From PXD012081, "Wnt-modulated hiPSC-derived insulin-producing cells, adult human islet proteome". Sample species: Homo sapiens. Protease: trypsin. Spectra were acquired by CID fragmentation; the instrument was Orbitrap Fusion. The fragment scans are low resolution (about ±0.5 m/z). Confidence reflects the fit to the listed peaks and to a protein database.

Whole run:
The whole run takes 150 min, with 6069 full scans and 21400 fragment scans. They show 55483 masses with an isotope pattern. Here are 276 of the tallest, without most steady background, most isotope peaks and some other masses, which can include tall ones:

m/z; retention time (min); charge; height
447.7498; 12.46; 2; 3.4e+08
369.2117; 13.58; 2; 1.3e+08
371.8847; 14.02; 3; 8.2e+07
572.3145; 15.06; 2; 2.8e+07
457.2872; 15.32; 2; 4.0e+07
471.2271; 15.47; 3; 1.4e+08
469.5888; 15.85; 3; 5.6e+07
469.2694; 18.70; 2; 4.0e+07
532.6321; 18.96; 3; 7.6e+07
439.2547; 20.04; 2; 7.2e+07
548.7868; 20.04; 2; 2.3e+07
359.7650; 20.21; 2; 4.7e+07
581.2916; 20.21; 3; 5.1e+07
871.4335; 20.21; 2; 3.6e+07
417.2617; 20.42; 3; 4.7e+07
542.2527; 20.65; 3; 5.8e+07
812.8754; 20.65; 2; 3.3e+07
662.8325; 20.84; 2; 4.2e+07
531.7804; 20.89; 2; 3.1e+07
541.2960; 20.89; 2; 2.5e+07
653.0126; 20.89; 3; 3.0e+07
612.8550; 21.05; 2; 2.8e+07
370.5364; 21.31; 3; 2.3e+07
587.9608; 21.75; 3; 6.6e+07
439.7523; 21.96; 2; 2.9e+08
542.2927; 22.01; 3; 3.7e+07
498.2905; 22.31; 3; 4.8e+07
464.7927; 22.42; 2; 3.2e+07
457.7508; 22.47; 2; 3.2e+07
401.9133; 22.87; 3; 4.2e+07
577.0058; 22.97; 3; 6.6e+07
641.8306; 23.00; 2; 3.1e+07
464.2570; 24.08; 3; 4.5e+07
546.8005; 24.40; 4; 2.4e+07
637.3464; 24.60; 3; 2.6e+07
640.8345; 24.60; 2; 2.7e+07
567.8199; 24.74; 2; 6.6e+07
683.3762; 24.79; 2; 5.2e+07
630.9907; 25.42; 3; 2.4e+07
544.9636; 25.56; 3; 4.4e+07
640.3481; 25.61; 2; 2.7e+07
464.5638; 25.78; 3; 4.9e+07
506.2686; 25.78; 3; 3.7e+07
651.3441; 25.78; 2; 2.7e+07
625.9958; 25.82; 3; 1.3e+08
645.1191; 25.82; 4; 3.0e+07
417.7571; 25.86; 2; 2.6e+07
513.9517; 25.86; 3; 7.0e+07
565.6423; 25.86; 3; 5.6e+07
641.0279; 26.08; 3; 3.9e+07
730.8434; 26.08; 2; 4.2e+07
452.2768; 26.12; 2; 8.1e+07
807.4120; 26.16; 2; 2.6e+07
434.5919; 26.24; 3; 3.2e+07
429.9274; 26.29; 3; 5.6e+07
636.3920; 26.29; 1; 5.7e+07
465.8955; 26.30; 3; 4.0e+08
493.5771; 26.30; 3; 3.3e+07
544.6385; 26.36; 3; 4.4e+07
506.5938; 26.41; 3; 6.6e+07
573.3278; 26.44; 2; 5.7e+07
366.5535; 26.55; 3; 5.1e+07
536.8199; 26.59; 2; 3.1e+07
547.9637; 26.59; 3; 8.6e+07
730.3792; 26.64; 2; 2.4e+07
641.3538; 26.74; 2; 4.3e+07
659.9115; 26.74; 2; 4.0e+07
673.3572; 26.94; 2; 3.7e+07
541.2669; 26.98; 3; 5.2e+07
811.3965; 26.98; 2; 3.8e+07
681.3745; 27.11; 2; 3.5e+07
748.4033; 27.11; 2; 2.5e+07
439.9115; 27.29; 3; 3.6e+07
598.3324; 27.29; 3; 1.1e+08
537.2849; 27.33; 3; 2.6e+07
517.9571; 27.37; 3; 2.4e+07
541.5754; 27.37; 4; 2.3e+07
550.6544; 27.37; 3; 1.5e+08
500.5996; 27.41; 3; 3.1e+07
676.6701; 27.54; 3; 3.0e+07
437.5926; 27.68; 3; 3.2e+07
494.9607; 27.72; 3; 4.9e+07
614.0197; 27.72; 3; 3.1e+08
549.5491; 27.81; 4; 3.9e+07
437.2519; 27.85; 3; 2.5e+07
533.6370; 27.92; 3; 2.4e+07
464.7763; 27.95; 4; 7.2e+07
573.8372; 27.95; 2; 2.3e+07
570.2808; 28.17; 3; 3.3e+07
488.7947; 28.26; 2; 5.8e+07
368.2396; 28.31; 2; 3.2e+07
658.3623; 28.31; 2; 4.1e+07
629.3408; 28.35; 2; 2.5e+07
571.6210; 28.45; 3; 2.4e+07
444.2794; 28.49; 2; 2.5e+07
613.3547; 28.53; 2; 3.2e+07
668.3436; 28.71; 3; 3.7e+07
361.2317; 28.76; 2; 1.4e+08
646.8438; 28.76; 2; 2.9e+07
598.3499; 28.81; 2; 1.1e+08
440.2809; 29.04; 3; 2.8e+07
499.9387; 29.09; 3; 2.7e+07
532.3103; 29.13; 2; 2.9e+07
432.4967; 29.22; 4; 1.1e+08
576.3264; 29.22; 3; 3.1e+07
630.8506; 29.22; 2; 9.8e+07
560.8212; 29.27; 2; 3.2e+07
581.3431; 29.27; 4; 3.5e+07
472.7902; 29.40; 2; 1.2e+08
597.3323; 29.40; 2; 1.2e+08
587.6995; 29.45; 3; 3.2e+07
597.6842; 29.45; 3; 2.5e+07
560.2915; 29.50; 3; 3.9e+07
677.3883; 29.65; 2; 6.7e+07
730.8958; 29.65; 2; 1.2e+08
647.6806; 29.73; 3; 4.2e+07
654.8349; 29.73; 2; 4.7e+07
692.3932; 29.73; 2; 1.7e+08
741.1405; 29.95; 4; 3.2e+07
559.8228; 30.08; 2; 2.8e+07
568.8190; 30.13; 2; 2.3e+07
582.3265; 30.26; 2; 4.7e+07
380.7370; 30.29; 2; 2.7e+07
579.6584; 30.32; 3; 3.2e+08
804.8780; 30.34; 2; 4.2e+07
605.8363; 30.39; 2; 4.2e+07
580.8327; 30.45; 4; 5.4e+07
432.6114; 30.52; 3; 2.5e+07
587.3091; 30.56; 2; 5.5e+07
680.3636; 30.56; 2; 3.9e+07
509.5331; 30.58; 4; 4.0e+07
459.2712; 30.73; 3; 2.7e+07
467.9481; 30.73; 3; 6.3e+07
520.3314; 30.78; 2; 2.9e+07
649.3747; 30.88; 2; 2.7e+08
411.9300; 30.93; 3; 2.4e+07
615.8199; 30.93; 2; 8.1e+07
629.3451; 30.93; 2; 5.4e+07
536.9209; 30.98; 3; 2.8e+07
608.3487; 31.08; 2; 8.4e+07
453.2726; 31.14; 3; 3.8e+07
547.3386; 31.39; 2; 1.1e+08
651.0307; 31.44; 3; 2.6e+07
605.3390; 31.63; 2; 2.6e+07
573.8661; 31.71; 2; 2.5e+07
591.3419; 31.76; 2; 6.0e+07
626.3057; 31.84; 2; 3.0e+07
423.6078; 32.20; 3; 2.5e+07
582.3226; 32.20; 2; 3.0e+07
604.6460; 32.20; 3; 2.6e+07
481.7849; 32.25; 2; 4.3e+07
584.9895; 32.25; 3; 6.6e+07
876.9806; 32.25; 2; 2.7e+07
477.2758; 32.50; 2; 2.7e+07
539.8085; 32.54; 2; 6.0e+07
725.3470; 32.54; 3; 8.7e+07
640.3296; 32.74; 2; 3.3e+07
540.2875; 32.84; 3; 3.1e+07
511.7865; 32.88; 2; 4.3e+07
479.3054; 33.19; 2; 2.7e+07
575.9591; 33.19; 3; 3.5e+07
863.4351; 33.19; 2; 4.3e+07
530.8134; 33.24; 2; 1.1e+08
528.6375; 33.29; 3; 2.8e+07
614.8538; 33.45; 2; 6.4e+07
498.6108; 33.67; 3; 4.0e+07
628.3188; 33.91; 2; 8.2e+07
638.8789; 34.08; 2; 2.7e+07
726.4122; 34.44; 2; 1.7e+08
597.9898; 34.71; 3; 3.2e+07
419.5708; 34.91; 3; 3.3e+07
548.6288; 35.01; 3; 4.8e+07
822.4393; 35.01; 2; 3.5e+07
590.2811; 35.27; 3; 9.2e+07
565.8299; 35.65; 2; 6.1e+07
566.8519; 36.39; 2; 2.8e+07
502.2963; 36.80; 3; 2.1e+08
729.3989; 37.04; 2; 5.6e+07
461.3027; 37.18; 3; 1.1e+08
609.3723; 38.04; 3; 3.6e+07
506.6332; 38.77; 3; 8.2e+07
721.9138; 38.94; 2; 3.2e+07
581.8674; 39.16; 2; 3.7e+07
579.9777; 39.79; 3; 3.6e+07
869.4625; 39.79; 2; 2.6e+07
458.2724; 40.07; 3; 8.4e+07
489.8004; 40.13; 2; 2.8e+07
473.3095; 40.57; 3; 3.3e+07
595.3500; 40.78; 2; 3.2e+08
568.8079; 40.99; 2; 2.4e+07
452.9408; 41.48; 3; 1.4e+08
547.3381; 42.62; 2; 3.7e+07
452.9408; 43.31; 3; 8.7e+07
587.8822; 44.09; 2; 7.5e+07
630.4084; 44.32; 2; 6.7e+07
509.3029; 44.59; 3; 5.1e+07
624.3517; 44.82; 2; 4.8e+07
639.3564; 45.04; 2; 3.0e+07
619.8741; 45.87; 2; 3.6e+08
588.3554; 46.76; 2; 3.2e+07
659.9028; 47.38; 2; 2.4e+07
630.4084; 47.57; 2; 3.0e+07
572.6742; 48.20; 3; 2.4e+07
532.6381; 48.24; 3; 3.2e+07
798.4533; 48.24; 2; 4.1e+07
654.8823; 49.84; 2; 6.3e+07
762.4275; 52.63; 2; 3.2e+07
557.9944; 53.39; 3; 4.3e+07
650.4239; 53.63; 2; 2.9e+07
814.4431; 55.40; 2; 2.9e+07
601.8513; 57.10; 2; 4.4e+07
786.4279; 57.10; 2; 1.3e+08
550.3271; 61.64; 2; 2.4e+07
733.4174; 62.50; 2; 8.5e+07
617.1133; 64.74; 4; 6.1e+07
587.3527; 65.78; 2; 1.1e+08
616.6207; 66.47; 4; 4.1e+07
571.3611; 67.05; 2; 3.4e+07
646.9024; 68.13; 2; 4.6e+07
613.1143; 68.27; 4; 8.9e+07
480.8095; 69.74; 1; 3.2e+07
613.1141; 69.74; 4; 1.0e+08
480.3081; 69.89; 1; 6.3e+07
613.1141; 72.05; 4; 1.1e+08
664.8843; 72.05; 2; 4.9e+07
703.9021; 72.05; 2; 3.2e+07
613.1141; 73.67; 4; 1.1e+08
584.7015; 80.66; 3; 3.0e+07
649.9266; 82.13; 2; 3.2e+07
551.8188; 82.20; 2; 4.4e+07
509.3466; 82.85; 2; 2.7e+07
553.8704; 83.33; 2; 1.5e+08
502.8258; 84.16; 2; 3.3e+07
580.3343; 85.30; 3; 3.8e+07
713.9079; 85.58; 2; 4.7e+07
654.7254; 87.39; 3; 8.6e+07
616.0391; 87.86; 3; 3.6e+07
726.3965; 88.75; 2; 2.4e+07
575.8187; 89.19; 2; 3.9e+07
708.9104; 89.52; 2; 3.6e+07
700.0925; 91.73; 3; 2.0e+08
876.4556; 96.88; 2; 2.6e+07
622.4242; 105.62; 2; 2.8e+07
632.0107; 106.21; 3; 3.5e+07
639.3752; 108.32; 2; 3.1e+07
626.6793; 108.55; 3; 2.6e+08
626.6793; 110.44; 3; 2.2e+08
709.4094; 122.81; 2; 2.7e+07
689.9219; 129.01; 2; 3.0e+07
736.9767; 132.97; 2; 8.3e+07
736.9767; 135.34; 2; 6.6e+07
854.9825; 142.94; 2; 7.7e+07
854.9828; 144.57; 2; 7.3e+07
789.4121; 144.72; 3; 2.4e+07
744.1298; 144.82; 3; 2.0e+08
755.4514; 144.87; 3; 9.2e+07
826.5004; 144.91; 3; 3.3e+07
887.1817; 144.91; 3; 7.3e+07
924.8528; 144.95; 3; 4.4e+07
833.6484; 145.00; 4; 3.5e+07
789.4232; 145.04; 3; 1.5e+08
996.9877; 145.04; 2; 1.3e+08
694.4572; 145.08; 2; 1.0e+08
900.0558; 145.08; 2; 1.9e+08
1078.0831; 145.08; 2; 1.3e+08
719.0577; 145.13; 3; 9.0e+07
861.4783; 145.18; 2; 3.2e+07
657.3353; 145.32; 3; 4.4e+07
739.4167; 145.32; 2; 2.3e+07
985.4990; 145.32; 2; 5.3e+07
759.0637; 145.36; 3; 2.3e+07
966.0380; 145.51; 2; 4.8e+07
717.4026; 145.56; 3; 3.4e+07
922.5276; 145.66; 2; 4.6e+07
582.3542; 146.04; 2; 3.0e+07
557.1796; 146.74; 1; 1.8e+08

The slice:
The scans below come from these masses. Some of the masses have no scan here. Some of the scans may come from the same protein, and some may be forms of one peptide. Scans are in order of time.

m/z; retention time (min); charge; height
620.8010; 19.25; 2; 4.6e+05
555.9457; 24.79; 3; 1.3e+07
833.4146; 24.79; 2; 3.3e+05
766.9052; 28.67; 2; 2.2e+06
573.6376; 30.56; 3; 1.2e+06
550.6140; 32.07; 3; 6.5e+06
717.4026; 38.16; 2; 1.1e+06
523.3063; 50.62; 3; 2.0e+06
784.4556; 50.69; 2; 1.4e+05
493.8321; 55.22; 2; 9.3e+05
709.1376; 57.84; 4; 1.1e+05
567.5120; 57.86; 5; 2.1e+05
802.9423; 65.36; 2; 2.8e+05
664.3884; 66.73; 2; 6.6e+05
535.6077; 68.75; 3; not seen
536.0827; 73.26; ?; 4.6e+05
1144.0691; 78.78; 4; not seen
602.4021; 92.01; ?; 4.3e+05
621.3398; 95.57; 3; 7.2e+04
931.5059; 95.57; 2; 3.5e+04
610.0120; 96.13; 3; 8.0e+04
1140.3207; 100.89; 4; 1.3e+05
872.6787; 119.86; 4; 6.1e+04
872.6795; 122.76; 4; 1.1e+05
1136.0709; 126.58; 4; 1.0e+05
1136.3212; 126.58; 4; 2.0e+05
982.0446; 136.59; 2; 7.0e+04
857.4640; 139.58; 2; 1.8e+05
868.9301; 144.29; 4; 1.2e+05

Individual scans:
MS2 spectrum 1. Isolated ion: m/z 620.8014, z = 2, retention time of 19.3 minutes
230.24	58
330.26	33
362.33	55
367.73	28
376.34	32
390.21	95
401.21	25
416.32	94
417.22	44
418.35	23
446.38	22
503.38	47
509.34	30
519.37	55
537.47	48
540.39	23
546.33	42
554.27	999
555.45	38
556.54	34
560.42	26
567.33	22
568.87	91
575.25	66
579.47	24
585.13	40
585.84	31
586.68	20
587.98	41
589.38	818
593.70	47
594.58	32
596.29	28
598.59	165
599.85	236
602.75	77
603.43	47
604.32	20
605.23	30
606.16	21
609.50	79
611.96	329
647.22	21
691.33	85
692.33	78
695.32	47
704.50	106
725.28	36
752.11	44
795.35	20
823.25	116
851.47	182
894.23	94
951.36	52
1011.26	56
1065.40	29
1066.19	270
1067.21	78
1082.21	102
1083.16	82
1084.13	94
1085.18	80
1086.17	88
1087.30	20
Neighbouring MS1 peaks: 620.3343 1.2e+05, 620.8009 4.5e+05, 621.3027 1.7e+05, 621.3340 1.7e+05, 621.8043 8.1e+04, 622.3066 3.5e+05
Proposed sequence: [TMT6plex]-C[Carbamidomethyl]FGTGAAGN[Deamidated]R (very strong)
Peak identities:
390.21	b1
401.21	y4-NH3
509.34	a2
546.33	y6
611.96	precursor-H2O^2
647.22	y7
695.32	b4
704.50	y8
823.25	b6
851.47	y9
894.23	b7
951.36	b8
1066.19	b9
1067.21	b9+i

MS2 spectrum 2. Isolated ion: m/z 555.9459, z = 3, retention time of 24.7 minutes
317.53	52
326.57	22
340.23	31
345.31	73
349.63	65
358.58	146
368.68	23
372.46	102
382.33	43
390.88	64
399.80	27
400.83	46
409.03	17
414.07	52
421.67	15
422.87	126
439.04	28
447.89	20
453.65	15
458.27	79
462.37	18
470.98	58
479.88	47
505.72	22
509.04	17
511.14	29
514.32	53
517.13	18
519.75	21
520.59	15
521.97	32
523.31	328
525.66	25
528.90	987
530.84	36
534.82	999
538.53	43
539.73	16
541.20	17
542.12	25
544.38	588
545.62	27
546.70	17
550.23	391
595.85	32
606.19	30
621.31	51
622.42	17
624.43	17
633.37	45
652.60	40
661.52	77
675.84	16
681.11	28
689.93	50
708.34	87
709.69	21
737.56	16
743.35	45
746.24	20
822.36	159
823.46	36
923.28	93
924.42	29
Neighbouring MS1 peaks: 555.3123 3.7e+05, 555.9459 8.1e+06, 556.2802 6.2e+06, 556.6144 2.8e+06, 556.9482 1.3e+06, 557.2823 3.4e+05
Proposed sequence: [TMT6plex]-DM[Oxidation]NHTNSYGIIR (very strong)
Peak identities:
372.46	b4^2
422.87	b5^2
458.27	y4
523.31	b7^2
530.84	y9^2
550.23	precursor-H2O^3
606.19	b3
621.31	y5
622.42	y5+i
633.37	b9^2
689.93	b10^2
708.34	y6
743.35	b4
822.36	y7
823.46	y7+i
923.28	y8
924.42	y8+i

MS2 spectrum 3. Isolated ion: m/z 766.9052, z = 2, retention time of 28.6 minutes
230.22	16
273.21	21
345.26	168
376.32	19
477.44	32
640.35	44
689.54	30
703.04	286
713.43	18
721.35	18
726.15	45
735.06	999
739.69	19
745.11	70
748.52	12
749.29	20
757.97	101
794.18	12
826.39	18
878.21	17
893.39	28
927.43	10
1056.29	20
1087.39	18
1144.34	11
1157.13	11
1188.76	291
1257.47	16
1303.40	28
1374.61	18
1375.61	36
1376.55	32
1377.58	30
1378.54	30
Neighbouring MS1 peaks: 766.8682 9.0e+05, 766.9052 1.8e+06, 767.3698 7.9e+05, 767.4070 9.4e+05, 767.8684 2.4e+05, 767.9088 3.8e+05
Proposed sequence: [TMT6plex]-N[Deamidated]TC[Carbamidomethyl]TSVYTK[TMT6plex] (very strong)
Peak identities:
345.26	b1
376.32	y1
477.44	y2
640.35	y3
689.54	b4-H2O
757.97	precursor-H2O^2
893.39	b6
1188.76	y8

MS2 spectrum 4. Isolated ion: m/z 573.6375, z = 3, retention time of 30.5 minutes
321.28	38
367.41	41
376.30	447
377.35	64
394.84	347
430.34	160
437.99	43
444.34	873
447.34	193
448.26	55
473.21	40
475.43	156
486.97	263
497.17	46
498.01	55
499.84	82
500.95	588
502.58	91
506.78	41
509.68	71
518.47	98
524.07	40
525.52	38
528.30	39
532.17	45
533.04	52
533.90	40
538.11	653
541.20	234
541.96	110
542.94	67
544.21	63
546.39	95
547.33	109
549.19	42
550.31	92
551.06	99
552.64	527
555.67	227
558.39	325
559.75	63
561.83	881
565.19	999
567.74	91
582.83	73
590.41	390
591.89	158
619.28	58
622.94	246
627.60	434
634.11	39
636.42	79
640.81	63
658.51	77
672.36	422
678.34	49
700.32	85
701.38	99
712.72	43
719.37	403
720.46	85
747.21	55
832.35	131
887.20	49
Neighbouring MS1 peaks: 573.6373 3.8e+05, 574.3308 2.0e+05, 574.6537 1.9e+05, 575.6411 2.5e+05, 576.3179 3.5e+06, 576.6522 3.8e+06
Proposed sequence: [TMT6plex]-HC[Carbamidomethyl]NM[Oxidation]VLEN[Deamidated]VK[TMT6plex] (very strong)
Peak identities:
367.41	b1
376.30	y1
377.35	y1+i
394.84	b4^2
444.34	b5^2
475.43	y2
500.95	b6^2
565.19	b7^2
567.74	precursor-H2O^3
590.41	y3
622.94	b8^2
672.36	b9^2
701.38	y4-H2O
719.37	y4
720.46	y4+i
832.35	y5

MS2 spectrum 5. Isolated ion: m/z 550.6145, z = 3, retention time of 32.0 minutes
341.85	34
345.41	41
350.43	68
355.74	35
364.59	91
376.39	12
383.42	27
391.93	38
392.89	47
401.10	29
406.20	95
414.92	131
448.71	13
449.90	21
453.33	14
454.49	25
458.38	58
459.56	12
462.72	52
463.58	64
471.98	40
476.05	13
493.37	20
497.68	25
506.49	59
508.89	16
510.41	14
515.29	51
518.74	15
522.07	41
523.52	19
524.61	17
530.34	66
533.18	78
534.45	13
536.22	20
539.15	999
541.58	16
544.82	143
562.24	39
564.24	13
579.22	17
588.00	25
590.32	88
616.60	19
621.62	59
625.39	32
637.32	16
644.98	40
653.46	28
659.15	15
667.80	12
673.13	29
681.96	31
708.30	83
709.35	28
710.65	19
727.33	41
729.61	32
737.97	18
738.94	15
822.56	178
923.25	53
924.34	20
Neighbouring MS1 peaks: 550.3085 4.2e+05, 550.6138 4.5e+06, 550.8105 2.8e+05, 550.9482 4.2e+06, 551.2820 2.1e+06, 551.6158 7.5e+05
Relative to scan 2, this peptide measures about 15.99 Da lighter. The peaks in common include that scan's y4, y6 and y7. Moved by the same mass, divided by the ion's charge: that scan's b3 to 590.32, b4 to 727.33, b4^2 to 364.59, b5^2 to 414.92, b7^2 to 515.29.
Proposed sequence: [TMT6plex]-DMNHTNSYGIIR (very strong)
Peak identities:
364.59	b4^2
414.92	b5^2
458.38	y4
459.56	y4+i
515.29	b7^2
544.82	precursor-H2O^3
562.24	a3
590.32	b3
625.39	b9^2
653.46	y11^2
681.96	b10^2
708.30	y6
727.33	b4
822.56	y7

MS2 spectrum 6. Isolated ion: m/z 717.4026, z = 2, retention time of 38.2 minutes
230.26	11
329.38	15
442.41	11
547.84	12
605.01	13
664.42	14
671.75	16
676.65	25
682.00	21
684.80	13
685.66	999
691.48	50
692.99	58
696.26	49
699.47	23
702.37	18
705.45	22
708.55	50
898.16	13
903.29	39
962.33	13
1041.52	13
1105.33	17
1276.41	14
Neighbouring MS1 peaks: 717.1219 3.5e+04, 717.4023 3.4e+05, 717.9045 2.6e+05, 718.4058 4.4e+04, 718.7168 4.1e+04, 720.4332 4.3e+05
Proposed sequence: [TMT6plex]-VLTQM[Oxidation]GSPSIR (strong)
Peak identities:
442.41	b2
708.55	precursor-H2O^2

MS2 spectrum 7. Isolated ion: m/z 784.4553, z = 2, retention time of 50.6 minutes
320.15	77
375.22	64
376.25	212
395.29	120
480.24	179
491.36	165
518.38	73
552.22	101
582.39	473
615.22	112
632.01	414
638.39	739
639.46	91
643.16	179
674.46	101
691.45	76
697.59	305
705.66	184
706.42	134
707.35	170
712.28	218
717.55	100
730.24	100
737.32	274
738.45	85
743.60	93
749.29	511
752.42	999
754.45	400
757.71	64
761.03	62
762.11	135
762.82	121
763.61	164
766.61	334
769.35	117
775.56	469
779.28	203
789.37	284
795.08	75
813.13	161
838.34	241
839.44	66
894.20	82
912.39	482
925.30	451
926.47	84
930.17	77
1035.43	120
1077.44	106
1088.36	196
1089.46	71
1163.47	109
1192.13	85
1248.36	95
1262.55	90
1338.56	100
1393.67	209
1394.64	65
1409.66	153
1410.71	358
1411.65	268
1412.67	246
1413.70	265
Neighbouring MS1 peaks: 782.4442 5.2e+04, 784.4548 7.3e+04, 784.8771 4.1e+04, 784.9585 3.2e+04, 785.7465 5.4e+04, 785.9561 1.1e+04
Proposed sequence: [TMT6plex]-SK[TMT6plex]DFVQVMR (very strong)
Peak identities:
518.38	b5^2
582.39	b6^2
615.22	y5-NH3
632.01	y5 or b7^2
674.46	b2
697.59	b8^2
775.56	precursor-H2O^2
779.28	y6
789.37	b3
894.20	y7
1035.43	b5
1163.47	b6
1262.55	b7
1393.67	b8
1394.64	b8+i

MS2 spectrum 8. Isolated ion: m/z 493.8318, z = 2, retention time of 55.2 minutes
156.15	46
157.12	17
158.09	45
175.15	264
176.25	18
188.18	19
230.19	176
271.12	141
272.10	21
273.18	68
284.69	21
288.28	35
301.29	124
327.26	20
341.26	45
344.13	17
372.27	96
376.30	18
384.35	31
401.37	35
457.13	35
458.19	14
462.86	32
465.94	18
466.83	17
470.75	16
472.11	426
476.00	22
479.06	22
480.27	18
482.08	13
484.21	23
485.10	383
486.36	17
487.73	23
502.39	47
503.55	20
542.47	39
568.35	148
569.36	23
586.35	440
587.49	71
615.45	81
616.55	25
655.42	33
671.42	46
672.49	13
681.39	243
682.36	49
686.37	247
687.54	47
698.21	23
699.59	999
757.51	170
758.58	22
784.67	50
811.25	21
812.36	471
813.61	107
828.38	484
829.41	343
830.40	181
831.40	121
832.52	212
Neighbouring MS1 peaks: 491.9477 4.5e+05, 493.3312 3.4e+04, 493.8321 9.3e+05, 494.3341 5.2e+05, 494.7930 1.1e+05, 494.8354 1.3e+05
Proposed sequence: [TMT6plex]-AALTIIR (weak) / [TMT6plex]-AAITILR (weak)
Peak identities, assuming the first:
158.09	y1-NH3
175.15	y1
271.12	y2-NH3
273.18	a1
288.28	y2
301.29	b1
372.27	b2
384.35	y3-NH3
401.37	y3
485.10	precursor-H2O^2
502.39	y4
503.55	y4+i
568.35	b4-H2O
569.36	b4-H2O+i
586.35	b4
587.49	b4+i
615.45	y5
616.55	y5+i
681.39	b5-H2O
682.36	b5-H2O+i
686.37	y6
687.54	y6+i
699.59	b5
784.67	a6
812.36	b6

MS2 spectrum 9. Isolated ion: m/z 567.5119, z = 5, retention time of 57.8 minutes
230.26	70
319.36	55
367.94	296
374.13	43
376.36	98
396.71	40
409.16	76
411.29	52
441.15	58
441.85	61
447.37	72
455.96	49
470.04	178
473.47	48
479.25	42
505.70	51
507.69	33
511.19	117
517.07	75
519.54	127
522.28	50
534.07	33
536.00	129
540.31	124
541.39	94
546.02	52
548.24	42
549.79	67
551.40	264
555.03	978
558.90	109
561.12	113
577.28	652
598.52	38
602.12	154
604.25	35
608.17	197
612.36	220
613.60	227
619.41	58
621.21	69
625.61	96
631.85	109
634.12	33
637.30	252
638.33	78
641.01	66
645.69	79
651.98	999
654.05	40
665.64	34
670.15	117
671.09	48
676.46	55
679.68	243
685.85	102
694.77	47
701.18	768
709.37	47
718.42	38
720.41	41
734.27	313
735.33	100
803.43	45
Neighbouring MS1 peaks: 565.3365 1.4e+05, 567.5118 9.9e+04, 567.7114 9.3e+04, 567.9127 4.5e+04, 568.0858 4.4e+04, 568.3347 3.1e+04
Proposed sequence: [TMT6plex]-K[TMT6plex]FGFVDAQK[TMT6plex]EDM[Oxidation]PPEHVR (very strong)
Peak identities:
367.94	b2^2 or y6^2
411.29	y3
470.04	b4^2
519.54	b5^2
540.31	y4
577.28	b6^2
612.36	b7^2
613.60	b10^3
637.30	y5
638.33	y5+i
651.98	b11^3
701.18	b12^3 or y16^3
734.27	y6
735.33	y6+i

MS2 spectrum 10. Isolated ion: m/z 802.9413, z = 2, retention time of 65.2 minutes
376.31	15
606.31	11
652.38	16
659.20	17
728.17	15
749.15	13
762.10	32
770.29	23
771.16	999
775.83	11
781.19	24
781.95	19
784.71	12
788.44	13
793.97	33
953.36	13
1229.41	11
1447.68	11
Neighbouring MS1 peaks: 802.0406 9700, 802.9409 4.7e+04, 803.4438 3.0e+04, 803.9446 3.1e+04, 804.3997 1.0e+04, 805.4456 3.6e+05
Proposed sequence: [TMT6plex]-TFQM[Oxidation]AEYLK[TMT6plex] (strong)
Peak identities:
376.31	y1
606.31	b3
652.38	y3
781.19	y4
793.97	precursor-H2O^2
953.36	b6

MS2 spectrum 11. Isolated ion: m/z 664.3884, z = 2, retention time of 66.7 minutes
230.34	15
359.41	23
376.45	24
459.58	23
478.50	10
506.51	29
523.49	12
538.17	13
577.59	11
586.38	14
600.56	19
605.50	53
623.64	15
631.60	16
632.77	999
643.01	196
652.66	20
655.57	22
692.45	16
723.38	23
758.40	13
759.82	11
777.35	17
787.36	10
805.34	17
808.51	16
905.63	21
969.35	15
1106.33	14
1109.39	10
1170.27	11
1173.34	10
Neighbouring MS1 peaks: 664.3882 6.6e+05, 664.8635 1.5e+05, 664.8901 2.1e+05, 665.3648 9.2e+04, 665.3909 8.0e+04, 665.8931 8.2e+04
Proposed sequence: [TMT6plex]-EFVSIM[Oxidation]K[TMT6plex] (strong)
Peak identities:
376.45	y1
605.50	b3
655.57	precursor-H2O^2
723.38	y4

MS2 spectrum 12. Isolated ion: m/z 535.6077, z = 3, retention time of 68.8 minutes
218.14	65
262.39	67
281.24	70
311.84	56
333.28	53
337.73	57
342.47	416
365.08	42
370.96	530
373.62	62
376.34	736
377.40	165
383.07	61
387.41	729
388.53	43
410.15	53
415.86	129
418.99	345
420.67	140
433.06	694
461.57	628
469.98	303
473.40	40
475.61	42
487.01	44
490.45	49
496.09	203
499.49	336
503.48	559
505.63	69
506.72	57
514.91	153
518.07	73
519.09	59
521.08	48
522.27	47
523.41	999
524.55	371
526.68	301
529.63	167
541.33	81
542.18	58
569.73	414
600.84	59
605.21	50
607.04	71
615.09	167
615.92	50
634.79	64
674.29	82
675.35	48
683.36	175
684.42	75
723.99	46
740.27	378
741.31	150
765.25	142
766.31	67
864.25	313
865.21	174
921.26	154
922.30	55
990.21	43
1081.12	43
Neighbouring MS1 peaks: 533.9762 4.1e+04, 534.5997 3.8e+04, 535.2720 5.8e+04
Proposed sequence: [TMT6plex]-IM[Oxidation]DC[Carbamidomethyl]VGC[Carbamidomethyl]FK[TMT6plex] with an M+1 precursor (very strong)
Peak identities:
342.47	y3^2
370.96	y4^2
376.34	y1
377.40	y1+i
383.07	b4^2
420.67	y5^2
433.06	b5^2
461.57	b6^2
523.41	y2
524.55	y2+i
529.63	precursor-H2O^3
541.33	b7^2
605.21	b3
615.09	b8^2
683.36	y3
684.42	y3+i
740.27	y4
741.31	y4+i
765.25	b4
766.31	b4+i
864.25	b5
865.21	b5+i
921.26	b6
922.30	b6+i

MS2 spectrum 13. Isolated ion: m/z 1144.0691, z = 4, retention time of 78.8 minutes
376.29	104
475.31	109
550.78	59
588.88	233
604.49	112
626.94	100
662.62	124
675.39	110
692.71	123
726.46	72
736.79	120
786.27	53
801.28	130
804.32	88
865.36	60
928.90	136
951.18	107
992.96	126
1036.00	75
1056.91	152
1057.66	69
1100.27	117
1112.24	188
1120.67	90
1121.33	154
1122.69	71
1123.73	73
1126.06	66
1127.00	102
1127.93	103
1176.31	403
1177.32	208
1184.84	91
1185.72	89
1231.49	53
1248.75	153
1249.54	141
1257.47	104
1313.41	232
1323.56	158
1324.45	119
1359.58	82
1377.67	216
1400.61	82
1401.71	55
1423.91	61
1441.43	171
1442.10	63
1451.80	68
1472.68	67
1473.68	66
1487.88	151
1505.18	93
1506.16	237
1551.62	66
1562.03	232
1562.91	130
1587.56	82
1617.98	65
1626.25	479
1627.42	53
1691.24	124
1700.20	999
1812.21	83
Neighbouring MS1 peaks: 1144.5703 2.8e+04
Proposed sequence: [TMT6plex]-TQHEEFVTSLAQQQQQQQQQQQQLQM[Oxidation]PQM[Oxidation]EAEVK[TMT6plex] (very strong)
Peak identities:
376.29	y1
475.31	y2
550.78	b7^2
588.88	y8^2
604.49	y3
662.62	y9^2
675.39	y4
726.46	y10^2
736.79	b11^2
801.28	b12^2
804.32	y5
928.90	b14^2
992.96	b15^2
1056.91	b16^2
1112.24	b17-H2O^2
1121.33	b17^2
1176.31	b18-H2O^2 or y8
1231.49	y18^2
1313.41	b20^2
1323.56	y9
1324.45	y9+i
1359.58	y20^2
1377.67	b21^2
1441.43	b22^2
1451.80	y10
1472.68	b11
1473.68	b11+i
1505.18	b23^2
1551.62	y23^2
1562.03	b24^2
1626.25	b25^2
1812.21	b28^2

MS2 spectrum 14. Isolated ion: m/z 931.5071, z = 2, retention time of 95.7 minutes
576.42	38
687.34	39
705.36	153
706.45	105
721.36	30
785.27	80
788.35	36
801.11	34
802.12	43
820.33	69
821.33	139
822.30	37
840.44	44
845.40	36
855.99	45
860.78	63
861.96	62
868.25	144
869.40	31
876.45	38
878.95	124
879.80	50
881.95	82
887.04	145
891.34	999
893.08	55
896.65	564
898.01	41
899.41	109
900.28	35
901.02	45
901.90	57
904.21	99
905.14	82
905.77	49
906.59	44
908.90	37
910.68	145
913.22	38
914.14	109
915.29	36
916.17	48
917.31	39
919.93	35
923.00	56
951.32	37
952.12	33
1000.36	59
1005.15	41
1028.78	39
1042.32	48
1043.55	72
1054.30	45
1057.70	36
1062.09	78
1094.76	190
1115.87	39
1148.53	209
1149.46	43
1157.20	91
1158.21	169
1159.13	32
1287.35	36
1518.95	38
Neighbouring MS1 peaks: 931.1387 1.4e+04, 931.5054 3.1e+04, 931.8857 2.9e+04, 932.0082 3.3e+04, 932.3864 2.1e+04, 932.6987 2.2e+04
Proposed sequence: [TMT6plex]-DGVWNLQN[Deamidated]EVTK[TMT6plex] (strong)
Peak identities:
576.42	y3
705.36	y4
820.33	y5
914.14	b6
915.29	b6+i
1042.32	b7
1043.55	y7-H2O

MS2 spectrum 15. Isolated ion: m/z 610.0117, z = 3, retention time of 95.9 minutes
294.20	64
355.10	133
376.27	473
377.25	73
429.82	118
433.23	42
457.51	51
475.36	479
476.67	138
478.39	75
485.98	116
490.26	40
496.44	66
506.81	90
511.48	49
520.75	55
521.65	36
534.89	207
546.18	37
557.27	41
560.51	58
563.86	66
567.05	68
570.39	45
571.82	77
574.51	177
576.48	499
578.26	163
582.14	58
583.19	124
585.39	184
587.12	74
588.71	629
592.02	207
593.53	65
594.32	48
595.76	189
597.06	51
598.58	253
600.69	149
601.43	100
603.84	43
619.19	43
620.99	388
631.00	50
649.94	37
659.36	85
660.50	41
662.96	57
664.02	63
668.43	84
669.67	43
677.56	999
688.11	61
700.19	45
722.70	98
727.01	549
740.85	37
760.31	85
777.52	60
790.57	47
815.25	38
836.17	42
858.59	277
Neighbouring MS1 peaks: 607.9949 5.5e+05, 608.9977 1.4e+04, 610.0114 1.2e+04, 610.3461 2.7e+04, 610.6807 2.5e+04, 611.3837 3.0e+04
Proposed sequence: [TMT6plex]-HEC[Carbamidomethyl]MAPLTALVK[TMT6plex] (very strong)
Peak identities:
376.27	y1
377.25	y1+i
429.82	b5^2
475.36	y2
485.98	y7^2
534.89	b7^2
576.48	b8-H2O^2
585.39	b8^2
588.71	y3
620.99	b9^2
659.36	y4
660.50	y4+i
668.43	b10-H2O^2
677.56	b10^2
727.01	b11^2
760.31	y5
858.59	b5

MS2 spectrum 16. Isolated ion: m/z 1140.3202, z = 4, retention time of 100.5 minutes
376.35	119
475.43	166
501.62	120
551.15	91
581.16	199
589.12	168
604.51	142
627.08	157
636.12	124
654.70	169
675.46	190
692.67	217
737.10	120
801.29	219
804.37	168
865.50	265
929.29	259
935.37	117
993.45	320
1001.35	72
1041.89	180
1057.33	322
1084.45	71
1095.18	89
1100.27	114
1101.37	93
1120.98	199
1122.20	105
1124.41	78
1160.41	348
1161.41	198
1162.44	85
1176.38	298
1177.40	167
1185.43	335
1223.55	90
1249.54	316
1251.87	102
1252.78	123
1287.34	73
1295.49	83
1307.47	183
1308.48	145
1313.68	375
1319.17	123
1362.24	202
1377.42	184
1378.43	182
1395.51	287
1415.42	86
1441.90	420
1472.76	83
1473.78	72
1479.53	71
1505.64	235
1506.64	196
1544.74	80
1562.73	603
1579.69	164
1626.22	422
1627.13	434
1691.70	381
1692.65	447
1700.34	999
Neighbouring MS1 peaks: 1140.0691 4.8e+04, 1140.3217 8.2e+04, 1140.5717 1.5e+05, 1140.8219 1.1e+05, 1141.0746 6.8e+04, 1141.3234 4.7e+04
Proposed sequence: [TMT6plex]-TQ[Deamidated]HEEFVTSLAQQQQQQQQQQQQLQMPQM[Oxidation]EAEVK[TMT6plex] (weak) / [TMT6plex]-TQHEEFVTSLAQ[Deamidated]QQQQQQQQQQQLQMPQM[Oxidation]EAEVK[TMT6plex] (very weak) / [TMT6plex]-TQHEEFVTSLAQQ[Deamidated]QQQQQQQQQQLQMPQM[Oxidation]EAEVK[TMT6plex] (very weak)
Peak identities, assuming the first:
376.35	y1
475.43	y2
501.62	b6^2
551.15	b7^2
589.12	y8^2
604.51	y3
675.46	y4
801.29	b12^2
804.37	y5
865.50	b13^2
993.45	b15^2
1057.33	b16^2
1084.45	b7-NH3
1095.18	y16^2
1176.38	y8 or b18-H2O^2
1185.43	b18^2
1223.55	y18^2
1249.54	b19^2
1287.34	y19^2
1307.47	y9
1308.48	y9+i
1313.68	b20^2
1415.42	y21^2
1441.90	b22^2
1479.53	y22^2
1505.64	b23^2
1562.73	b24^2
1626.22	b25^2
1691.70	b26^2

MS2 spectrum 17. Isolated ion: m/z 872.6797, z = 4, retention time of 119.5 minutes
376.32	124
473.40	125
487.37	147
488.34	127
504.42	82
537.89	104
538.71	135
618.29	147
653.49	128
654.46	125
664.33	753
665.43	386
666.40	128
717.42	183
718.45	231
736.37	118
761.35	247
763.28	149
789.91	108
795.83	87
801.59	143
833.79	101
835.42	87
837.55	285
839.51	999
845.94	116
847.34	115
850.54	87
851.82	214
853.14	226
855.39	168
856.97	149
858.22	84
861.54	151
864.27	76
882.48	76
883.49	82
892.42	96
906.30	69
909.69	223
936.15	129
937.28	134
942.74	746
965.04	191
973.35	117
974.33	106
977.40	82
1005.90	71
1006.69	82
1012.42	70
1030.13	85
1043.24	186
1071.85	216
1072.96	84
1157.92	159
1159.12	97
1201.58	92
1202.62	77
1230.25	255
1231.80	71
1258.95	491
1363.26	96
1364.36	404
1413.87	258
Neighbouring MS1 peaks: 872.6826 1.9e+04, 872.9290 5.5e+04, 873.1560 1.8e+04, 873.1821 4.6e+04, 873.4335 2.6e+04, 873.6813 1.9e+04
Proposed sequence: [TMT6plex]-RITDVM[Oxidation]IC[Carbamidomethyl]AGASGVSSC[Carbamidomethyl]MGDSGGPLVC[Carbamidomethyl]QK[TMT6plex] (very strong)
Peak identities:
376.32	y1
487.37	y6^2 or y2-NH3
504.42	y2
537.89	b7^2
653.49	b9^2
664.33	y3
665.43	y3+i
717.42	b11^2
763.28	y4
882.48	b15^2
906.30	y15^2
1005.90	b17^2
1012.42	y7-H2O
1071.85	b18^2
1157.92	b20^2
1363.26	b25^2

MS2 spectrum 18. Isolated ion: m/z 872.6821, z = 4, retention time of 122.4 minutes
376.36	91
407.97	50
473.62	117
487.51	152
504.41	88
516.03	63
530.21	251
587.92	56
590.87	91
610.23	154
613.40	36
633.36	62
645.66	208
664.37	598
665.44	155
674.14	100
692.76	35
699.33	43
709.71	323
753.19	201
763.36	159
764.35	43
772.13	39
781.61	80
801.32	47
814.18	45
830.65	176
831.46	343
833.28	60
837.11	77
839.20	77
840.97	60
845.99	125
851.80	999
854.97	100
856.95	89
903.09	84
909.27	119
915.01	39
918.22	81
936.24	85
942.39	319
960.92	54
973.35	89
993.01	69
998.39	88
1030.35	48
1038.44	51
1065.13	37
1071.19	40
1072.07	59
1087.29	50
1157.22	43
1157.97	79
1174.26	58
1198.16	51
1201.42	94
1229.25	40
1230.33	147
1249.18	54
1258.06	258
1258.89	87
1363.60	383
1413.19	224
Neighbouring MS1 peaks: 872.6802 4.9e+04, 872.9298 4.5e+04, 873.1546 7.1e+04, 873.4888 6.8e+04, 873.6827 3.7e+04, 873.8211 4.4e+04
The same precursor as scan 17, but 3 min later. A modification may sit on another residue here, which would move the fragments between the two sites. Recurring here: that scan's b25^2, y1, y2, y3 and y4.
Proposed sequence: [TMT6plex]-RITDVMIC[Carbamidomethyl]AGASGVSSC[Carbamidomethyl]M[Oxidation]GDSGGPLVC[Carbamidomethyl]QK[TMT6plex] (strong)
Peak identities:
376.36	y1
407.97	b5^2
473.62	b6^2
504.41	y2
516.03	y7^2
530.21	b7^2
587.92	y9^2
610.23	b8^2
645.66	b9^2 or y10^2
664.37	y3
665.44	y3+i
674.14	b10^2 or y11^2
709.71	b11^2
753.19	b12^2
763.36	y4
764.35	y4+i
781.61	b13^2
918.22	b16^2
973.35	y6
998.39	b17^2
1201.42	b21^2
1249.18	b23-H2O^2
1258.06	b23^2
1363.60	b25^2

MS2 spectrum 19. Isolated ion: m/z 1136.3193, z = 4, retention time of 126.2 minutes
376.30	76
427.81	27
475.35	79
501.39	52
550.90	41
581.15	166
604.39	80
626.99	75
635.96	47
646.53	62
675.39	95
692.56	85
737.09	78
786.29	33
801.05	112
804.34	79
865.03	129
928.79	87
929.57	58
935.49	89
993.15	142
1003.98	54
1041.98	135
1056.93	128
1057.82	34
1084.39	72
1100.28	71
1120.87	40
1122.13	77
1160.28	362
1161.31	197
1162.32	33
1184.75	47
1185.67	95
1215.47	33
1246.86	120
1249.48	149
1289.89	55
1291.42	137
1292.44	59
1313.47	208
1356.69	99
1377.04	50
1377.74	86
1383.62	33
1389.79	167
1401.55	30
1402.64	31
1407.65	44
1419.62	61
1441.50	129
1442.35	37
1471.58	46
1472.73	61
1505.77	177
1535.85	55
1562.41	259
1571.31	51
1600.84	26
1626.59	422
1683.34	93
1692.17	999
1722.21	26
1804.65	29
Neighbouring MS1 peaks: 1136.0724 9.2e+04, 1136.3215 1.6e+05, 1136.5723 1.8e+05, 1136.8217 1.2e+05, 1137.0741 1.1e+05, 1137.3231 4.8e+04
Proposed sequence: [TMT6plex]-TQHEEFVTSLAQQQQQQQ[Deamidated]QQQQQLQMPQMEAEVK[TMT6plex] (very weak) / [TMT6plex]-TQHEEFVTSLAQQQQQQQQ[Deamidated]QQQQLQMPQMEAEVK[TMT6plex] (very weak) / [TMT6plex]-TQHEEFVTSLAQQQQQQ[Deamidated]QQQQQQLQMPQMEAEVK[TMT6plex] (very weak) / [TMT6plex]-TQHEEFVTSLAQQQQQQQQQ[Deamidated]QQQLQMPQMEAEVK[TMT6plex] (very weak)
Peak identities, assuming the first:
376.30	y1
427.81	b5^2
475.35	y2
501.39	b6^2
550.90	b7^2
581.15	y8^2
604.39	y3
675.39	y4
786.29	y5-H2O
801.05	b12^2
804.34	y5
865.03	b13^2
928.79	b14^2
935.49	y6
993.15	b15^2
1056.93	b16^2
1100.28	b7
1120.87	b17^2
1160.28	y8
1161.31	y8+i
1185.67	b18^2
1215.47	y18^2
1249.48	b19^2
1291.42	y9
1292.44	y9+i
1313.47	b20^2
1377.74	b21^2
1383.62	b10-H2O
1402.64	y10-NH3
1407.65	y21^2
1419.62	y10
1441.50	b22^2
1471.58	y22^2
1472.73	b11
1505.77	b23^2
1535.85	y23^2
1562.41	b24^2 or y24-H2O^2
1571.31	y24^2
1600.84	b12
1626.59	b25^2
1692.17	b26^2

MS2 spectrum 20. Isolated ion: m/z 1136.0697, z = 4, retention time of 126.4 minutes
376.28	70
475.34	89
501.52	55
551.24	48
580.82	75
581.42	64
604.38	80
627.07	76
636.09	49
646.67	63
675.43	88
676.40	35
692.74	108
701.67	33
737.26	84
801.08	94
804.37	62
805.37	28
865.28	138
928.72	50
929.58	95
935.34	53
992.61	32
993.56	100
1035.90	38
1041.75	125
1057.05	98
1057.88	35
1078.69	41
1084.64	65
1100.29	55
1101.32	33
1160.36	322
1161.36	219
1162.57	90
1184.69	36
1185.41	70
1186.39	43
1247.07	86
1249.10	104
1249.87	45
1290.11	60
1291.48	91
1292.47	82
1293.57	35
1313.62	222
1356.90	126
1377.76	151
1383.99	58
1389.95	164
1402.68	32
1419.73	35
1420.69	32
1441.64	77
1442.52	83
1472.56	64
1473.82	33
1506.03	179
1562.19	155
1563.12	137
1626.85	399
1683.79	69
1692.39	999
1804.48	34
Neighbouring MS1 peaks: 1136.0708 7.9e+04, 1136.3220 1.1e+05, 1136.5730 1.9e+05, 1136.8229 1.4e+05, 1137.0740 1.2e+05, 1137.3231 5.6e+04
Compared with scan 13, this peptide measures about 32.00 Da lighter. Recurring here: that scan's b12^2, b16^2, b20^2, y1, y2, y3, y4 and y5. Moved by the same mass: that scan's y9 to 1291.48, y10 to 1419.73.
Proposed sequence: [TMT6plex]-TQHEEFVTSLAQQQQQQQQQQQQLQMPQMEAEVK[TMT6plex] (very strong)
Peak identities:
376.28	y1
475.34	y2
580.82	y8^2
604.38	y3
675.43	y4
676.40	y4+i
737.26	b11^2
801.08	b12^2
804.37	y5
805.37	y5+i
865.28	b13^2
935.34	y6
1057.05	b16^2
1100.29	b7
1101.32	b7+i
1160.36	y8
1161.36	y8+i
1249.10	b19^2
1291.48	y9
1292.47	y9+i
1313.62	b20^2
1402.68	y10-NH3
1419.73	y10
1420.69	y10+i
1472.56	b11
1626.85	y25^2

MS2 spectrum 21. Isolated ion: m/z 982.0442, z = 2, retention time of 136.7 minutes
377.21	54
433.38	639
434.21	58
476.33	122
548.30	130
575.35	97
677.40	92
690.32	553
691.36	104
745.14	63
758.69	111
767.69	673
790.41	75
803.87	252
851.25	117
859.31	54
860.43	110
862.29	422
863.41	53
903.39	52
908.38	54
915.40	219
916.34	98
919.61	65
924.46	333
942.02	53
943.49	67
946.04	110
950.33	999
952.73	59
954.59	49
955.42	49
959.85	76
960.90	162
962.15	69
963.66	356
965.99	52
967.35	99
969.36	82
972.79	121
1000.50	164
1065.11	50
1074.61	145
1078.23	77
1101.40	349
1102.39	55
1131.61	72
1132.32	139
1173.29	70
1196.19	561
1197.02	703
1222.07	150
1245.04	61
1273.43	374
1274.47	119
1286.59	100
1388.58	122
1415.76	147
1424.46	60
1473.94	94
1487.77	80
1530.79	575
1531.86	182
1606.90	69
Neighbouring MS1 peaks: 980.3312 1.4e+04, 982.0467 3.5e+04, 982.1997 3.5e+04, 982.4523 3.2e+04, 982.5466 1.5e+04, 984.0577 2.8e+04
Proposed sequence: [TMT6plex]-FVVDGDTPLIEN[Deamidated]GK[TMT6plex] (very strong)
Peak identities:
377.21	b1
433.38	y2
434.21	y2+i
476.33	b2
548.30	y3
575.35	b3
677.40	y4
690.32	b4
691.36	b4+i
790.41	y5
862.29	b6
863.41	b6+i
903.39	y6
963.66	b7
972.79	precursor-H2O^2
1000.50	y7
1101.40	y8
1102.39	y8+i
1273.43	y10
1274.47	y10+i
1286.59	b10
1388.58	y11
1415.76	b11
1487.77	y12
1530.79	b12
1531.86	b12+i

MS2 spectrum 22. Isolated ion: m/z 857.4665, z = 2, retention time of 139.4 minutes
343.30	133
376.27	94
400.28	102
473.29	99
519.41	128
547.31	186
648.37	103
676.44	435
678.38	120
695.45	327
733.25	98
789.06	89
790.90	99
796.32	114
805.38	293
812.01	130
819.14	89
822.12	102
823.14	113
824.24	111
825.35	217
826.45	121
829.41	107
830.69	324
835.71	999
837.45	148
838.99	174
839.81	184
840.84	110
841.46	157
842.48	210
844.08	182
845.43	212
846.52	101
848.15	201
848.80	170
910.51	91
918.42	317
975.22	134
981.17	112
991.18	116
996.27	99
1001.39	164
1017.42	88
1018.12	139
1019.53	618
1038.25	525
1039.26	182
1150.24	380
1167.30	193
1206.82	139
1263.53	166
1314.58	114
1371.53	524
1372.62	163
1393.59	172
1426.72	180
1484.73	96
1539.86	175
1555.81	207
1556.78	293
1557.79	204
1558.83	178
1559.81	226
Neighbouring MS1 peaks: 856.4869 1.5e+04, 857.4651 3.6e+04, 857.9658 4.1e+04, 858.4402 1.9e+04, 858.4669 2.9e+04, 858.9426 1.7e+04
Proposed sequence: [TMT6plex]-LGFEGGQTPFYIR (strong)
Peak identities:
343.30	b1
400.28	b2
519.41	a3
547.31	b3
648.37	a4
676.44	b4
678.38	y5-NH3
695.45	y5
733.25	b5
796.32	y6
918.42	b7
1001.39	b8-H2O
1019.53	b8
1038.25	y9
1039.26	y9+i
1167.30	y10
1263.53	b10
1314.58	y11
1371.53	y12
1372.62	y12+i
1426.72	b11
1539.86	b12

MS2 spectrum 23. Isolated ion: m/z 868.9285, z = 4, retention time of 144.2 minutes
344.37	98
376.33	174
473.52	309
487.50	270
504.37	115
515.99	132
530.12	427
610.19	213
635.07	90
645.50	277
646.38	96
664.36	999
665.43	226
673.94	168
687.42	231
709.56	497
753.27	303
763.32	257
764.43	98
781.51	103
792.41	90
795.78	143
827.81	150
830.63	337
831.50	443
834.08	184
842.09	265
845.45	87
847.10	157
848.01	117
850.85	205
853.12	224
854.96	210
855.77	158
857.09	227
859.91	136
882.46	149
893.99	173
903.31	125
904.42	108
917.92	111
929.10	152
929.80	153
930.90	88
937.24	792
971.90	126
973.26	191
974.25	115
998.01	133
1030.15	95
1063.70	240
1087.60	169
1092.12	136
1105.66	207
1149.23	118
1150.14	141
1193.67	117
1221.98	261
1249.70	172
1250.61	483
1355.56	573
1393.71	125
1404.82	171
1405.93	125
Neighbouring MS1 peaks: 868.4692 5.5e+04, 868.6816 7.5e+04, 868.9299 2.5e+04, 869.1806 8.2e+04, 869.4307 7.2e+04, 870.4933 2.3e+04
Proposed sequence: [TMT6plex]-RITDVMIC[Carbamidomethyl]AGASGVSSC[Carbamidomethyl]MGDSGGPLVC[Carbamidomethyl]QK[TMT6plex] with an M+1 precursor (very strong)
Peak identities:
376.33	y1
473.52	b6^2
504.37	y2
515.99	y7^2
530.12	b7^2
645.50	b9^2 or y10^2
664.36	y3
665.43	y3+i
673.94	b10^2 or y11^2
709.56	b11^2
753.27	b12^2
763.32	y4
764.43	y4+i
781.51	b13^2
830.63	b14^2
917.92	b16^2
998.01	b17^2
1063.70	y19^2 or b18^2
1087.60	y8
1092.12	y20^2 or b19^2
1221.98	b22^2
1355.56	b25^2
1404.82	b26^2

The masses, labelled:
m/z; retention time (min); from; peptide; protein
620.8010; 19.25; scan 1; [TMT6plex]-C[Carbamidomethyl]FGTGAAGN[Deamidated]R; PRKDC
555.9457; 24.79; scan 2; [TMT6plex]-DM[Oxidation]NHTNSYGIIR; PRPF8
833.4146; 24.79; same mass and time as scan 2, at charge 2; [TMT6plex]-DM[Oxidation]NHTNSYGIIR; PRPF8
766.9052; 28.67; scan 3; [TMT6plex]-N[Deamidated]TC[Carbamidomethyl]TSVYTK[TMT6plex]; PRKDC
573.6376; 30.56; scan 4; [TMT6plex]-HC[Carbamidomethyl]NM[Oxidation]VLEN[Deamidated]VK[TMT6plex]; SNRPD2
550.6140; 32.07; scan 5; [TMT6plex]-DMNHTNSYGIIR; PRPF8
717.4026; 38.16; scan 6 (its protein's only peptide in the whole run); [TMT6plex]-VLTQM[Oxidation]GSPSIR; SMAD3 (rests on one peptide)
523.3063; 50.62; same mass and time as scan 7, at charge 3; [TMT6plex]-SK[TMT6plex]DFVQVMR; PRKDC
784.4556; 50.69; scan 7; [TMT6plex]-SK[TMT6plex]DFVQVMR; PRKDC
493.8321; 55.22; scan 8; [TMT6plex]-AALTIIR (I or L uncertain); MYO1D (or a close relative)
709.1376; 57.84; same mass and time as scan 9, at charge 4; [TMT6plex]-K[TMT6plex]FGFVDAQK[TMT6plex]EDM[Oxidation]PPEHVR; PRPF8
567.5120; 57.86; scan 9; [TMT6plex]-K[TMT6plex]FGFVDAQK[TMT6plex]EDM[Oxidation]PPEHVR; PRPF8
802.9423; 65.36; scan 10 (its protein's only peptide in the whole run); [TMT6plex]-TFQM[Oxidation]AEYLK[TMT6plex]; RFC2 (rests on one peptide)
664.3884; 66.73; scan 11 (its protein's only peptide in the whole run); [TMT6plex]-EFVSIM[Oxidation]K[TMT6plex]; MICU1 (rests on one peptide)
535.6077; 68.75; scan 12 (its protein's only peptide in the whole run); [TMT6plex]-IM[Oxidation]DC[Carbamidomethyl]VGC[Carbamidomethyl]FK[TMT6plex] with an M+1 precursor; ERO1A (rests on one peptide)
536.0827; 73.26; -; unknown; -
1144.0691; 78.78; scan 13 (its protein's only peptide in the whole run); [TMT6plex]-TQHEEFVTSLAQQQQQQQQQQQQLQM[Oxidation]PQM[Oxidation]EAEVK[TMT6plex]; CHERP (rests on one peptide)
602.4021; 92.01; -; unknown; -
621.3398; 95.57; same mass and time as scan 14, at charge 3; [TMT6plex]-DGVWNLQN[Deamidated]EVTK[TMT6plex]; PRPF8
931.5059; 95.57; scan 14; [TMT6plex]-DGVWNLQN[Deamidated]EVTK[TMT6plex]; PRPF8
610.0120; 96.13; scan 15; [TMT6plex]-HEC[Carbamidomethyl]MAPLTALVK[TMT6plex]; PRKDC
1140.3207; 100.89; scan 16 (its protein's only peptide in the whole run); [TMT6plex]-TQ[Deamidated]HEEFVTSLAQQQQQQQQQQQQLQMPQM[Oxidation]EAEVK[TMT6plex] (only a guess); CHERP, if the peptide is right (rests on one peptide)
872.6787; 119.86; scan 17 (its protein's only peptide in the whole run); [TMT6plex]-RITDVM[Oxidation]IC[Carbamidomethyl]AGASGVSSC[Carbamidomethyl]MGDSGGPLVC[Carbamidomethyl]QK[TMT6plex]; CTRB2 (or a close relative) (rests on one peptide)
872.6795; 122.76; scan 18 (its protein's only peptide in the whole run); [TMT6plex]-RITDVMIC[Carbamidomethyl]AGASGVSSC[Carbamidomethyl]M[Oxidation]GDSGGPLVC[Carbamidomethyl]QK[TMT6plex]; CTRB2 (or a close relative) (rests on one peptide)
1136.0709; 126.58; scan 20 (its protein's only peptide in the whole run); [TMT6plex]-TQHEEFVTSLAQQQQQQQQQQQQLQMPQMEAEVK[TMT6plex]; CHERP (rests on one peptide)
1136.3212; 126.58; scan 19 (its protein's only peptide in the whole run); [TMT6plex]-TQHEEFVTSLAQQQQQQQ[Deamidated]QQQQQLQMPQMEAEVK[TMT6plex] (only a guess); CHERP, if the peptide is right (rests on one peptide)
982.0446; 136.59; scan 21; [TMT6plex]-FVVDGDTPLIEN[Deamidated]GK[TMT6plex]; MYO1D
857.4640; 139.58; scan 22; [TMT6plex]-LGFEGGQTPFYIR; MRPL15
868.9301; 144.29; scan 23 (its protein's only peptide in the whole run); [TMT6plex]-RITDVMIC[Carbamidomethyl]AGASGVSSC[Carbamidomethyl]MGDSGGPLVC[Carbamidomethyl]QK[TMT6plex] with an M+1 precursor; CTRB2 (or a close relative) (rests on one peptide)

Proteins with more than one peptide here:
- Scans 1, 3, 7 and 15: 4 peptides of DNA-dependent protein kinase catalytic subunit (PRKDC, P78527). These scans cover residues 109-117, 1312-1321, 2091-2102 and 2417-2425 of its 4128 residues.
- Scans 2, 5, 9 and 14: 3 peptides of Pre-mRNA-processing-splicing factor 8 (PRPF8, Q6P2Q9). These scans cover residues 50-67, 1021-1032 and 1211-1222 of its 2335 residues.
- Scans 8 and 21: 2 peptides of Unconventional myosin-Id (MYO1D, O94832). These scans cover residues 282-295 and 723-729 of its 1006 residues. 1 of the peptides could also come from a close relative.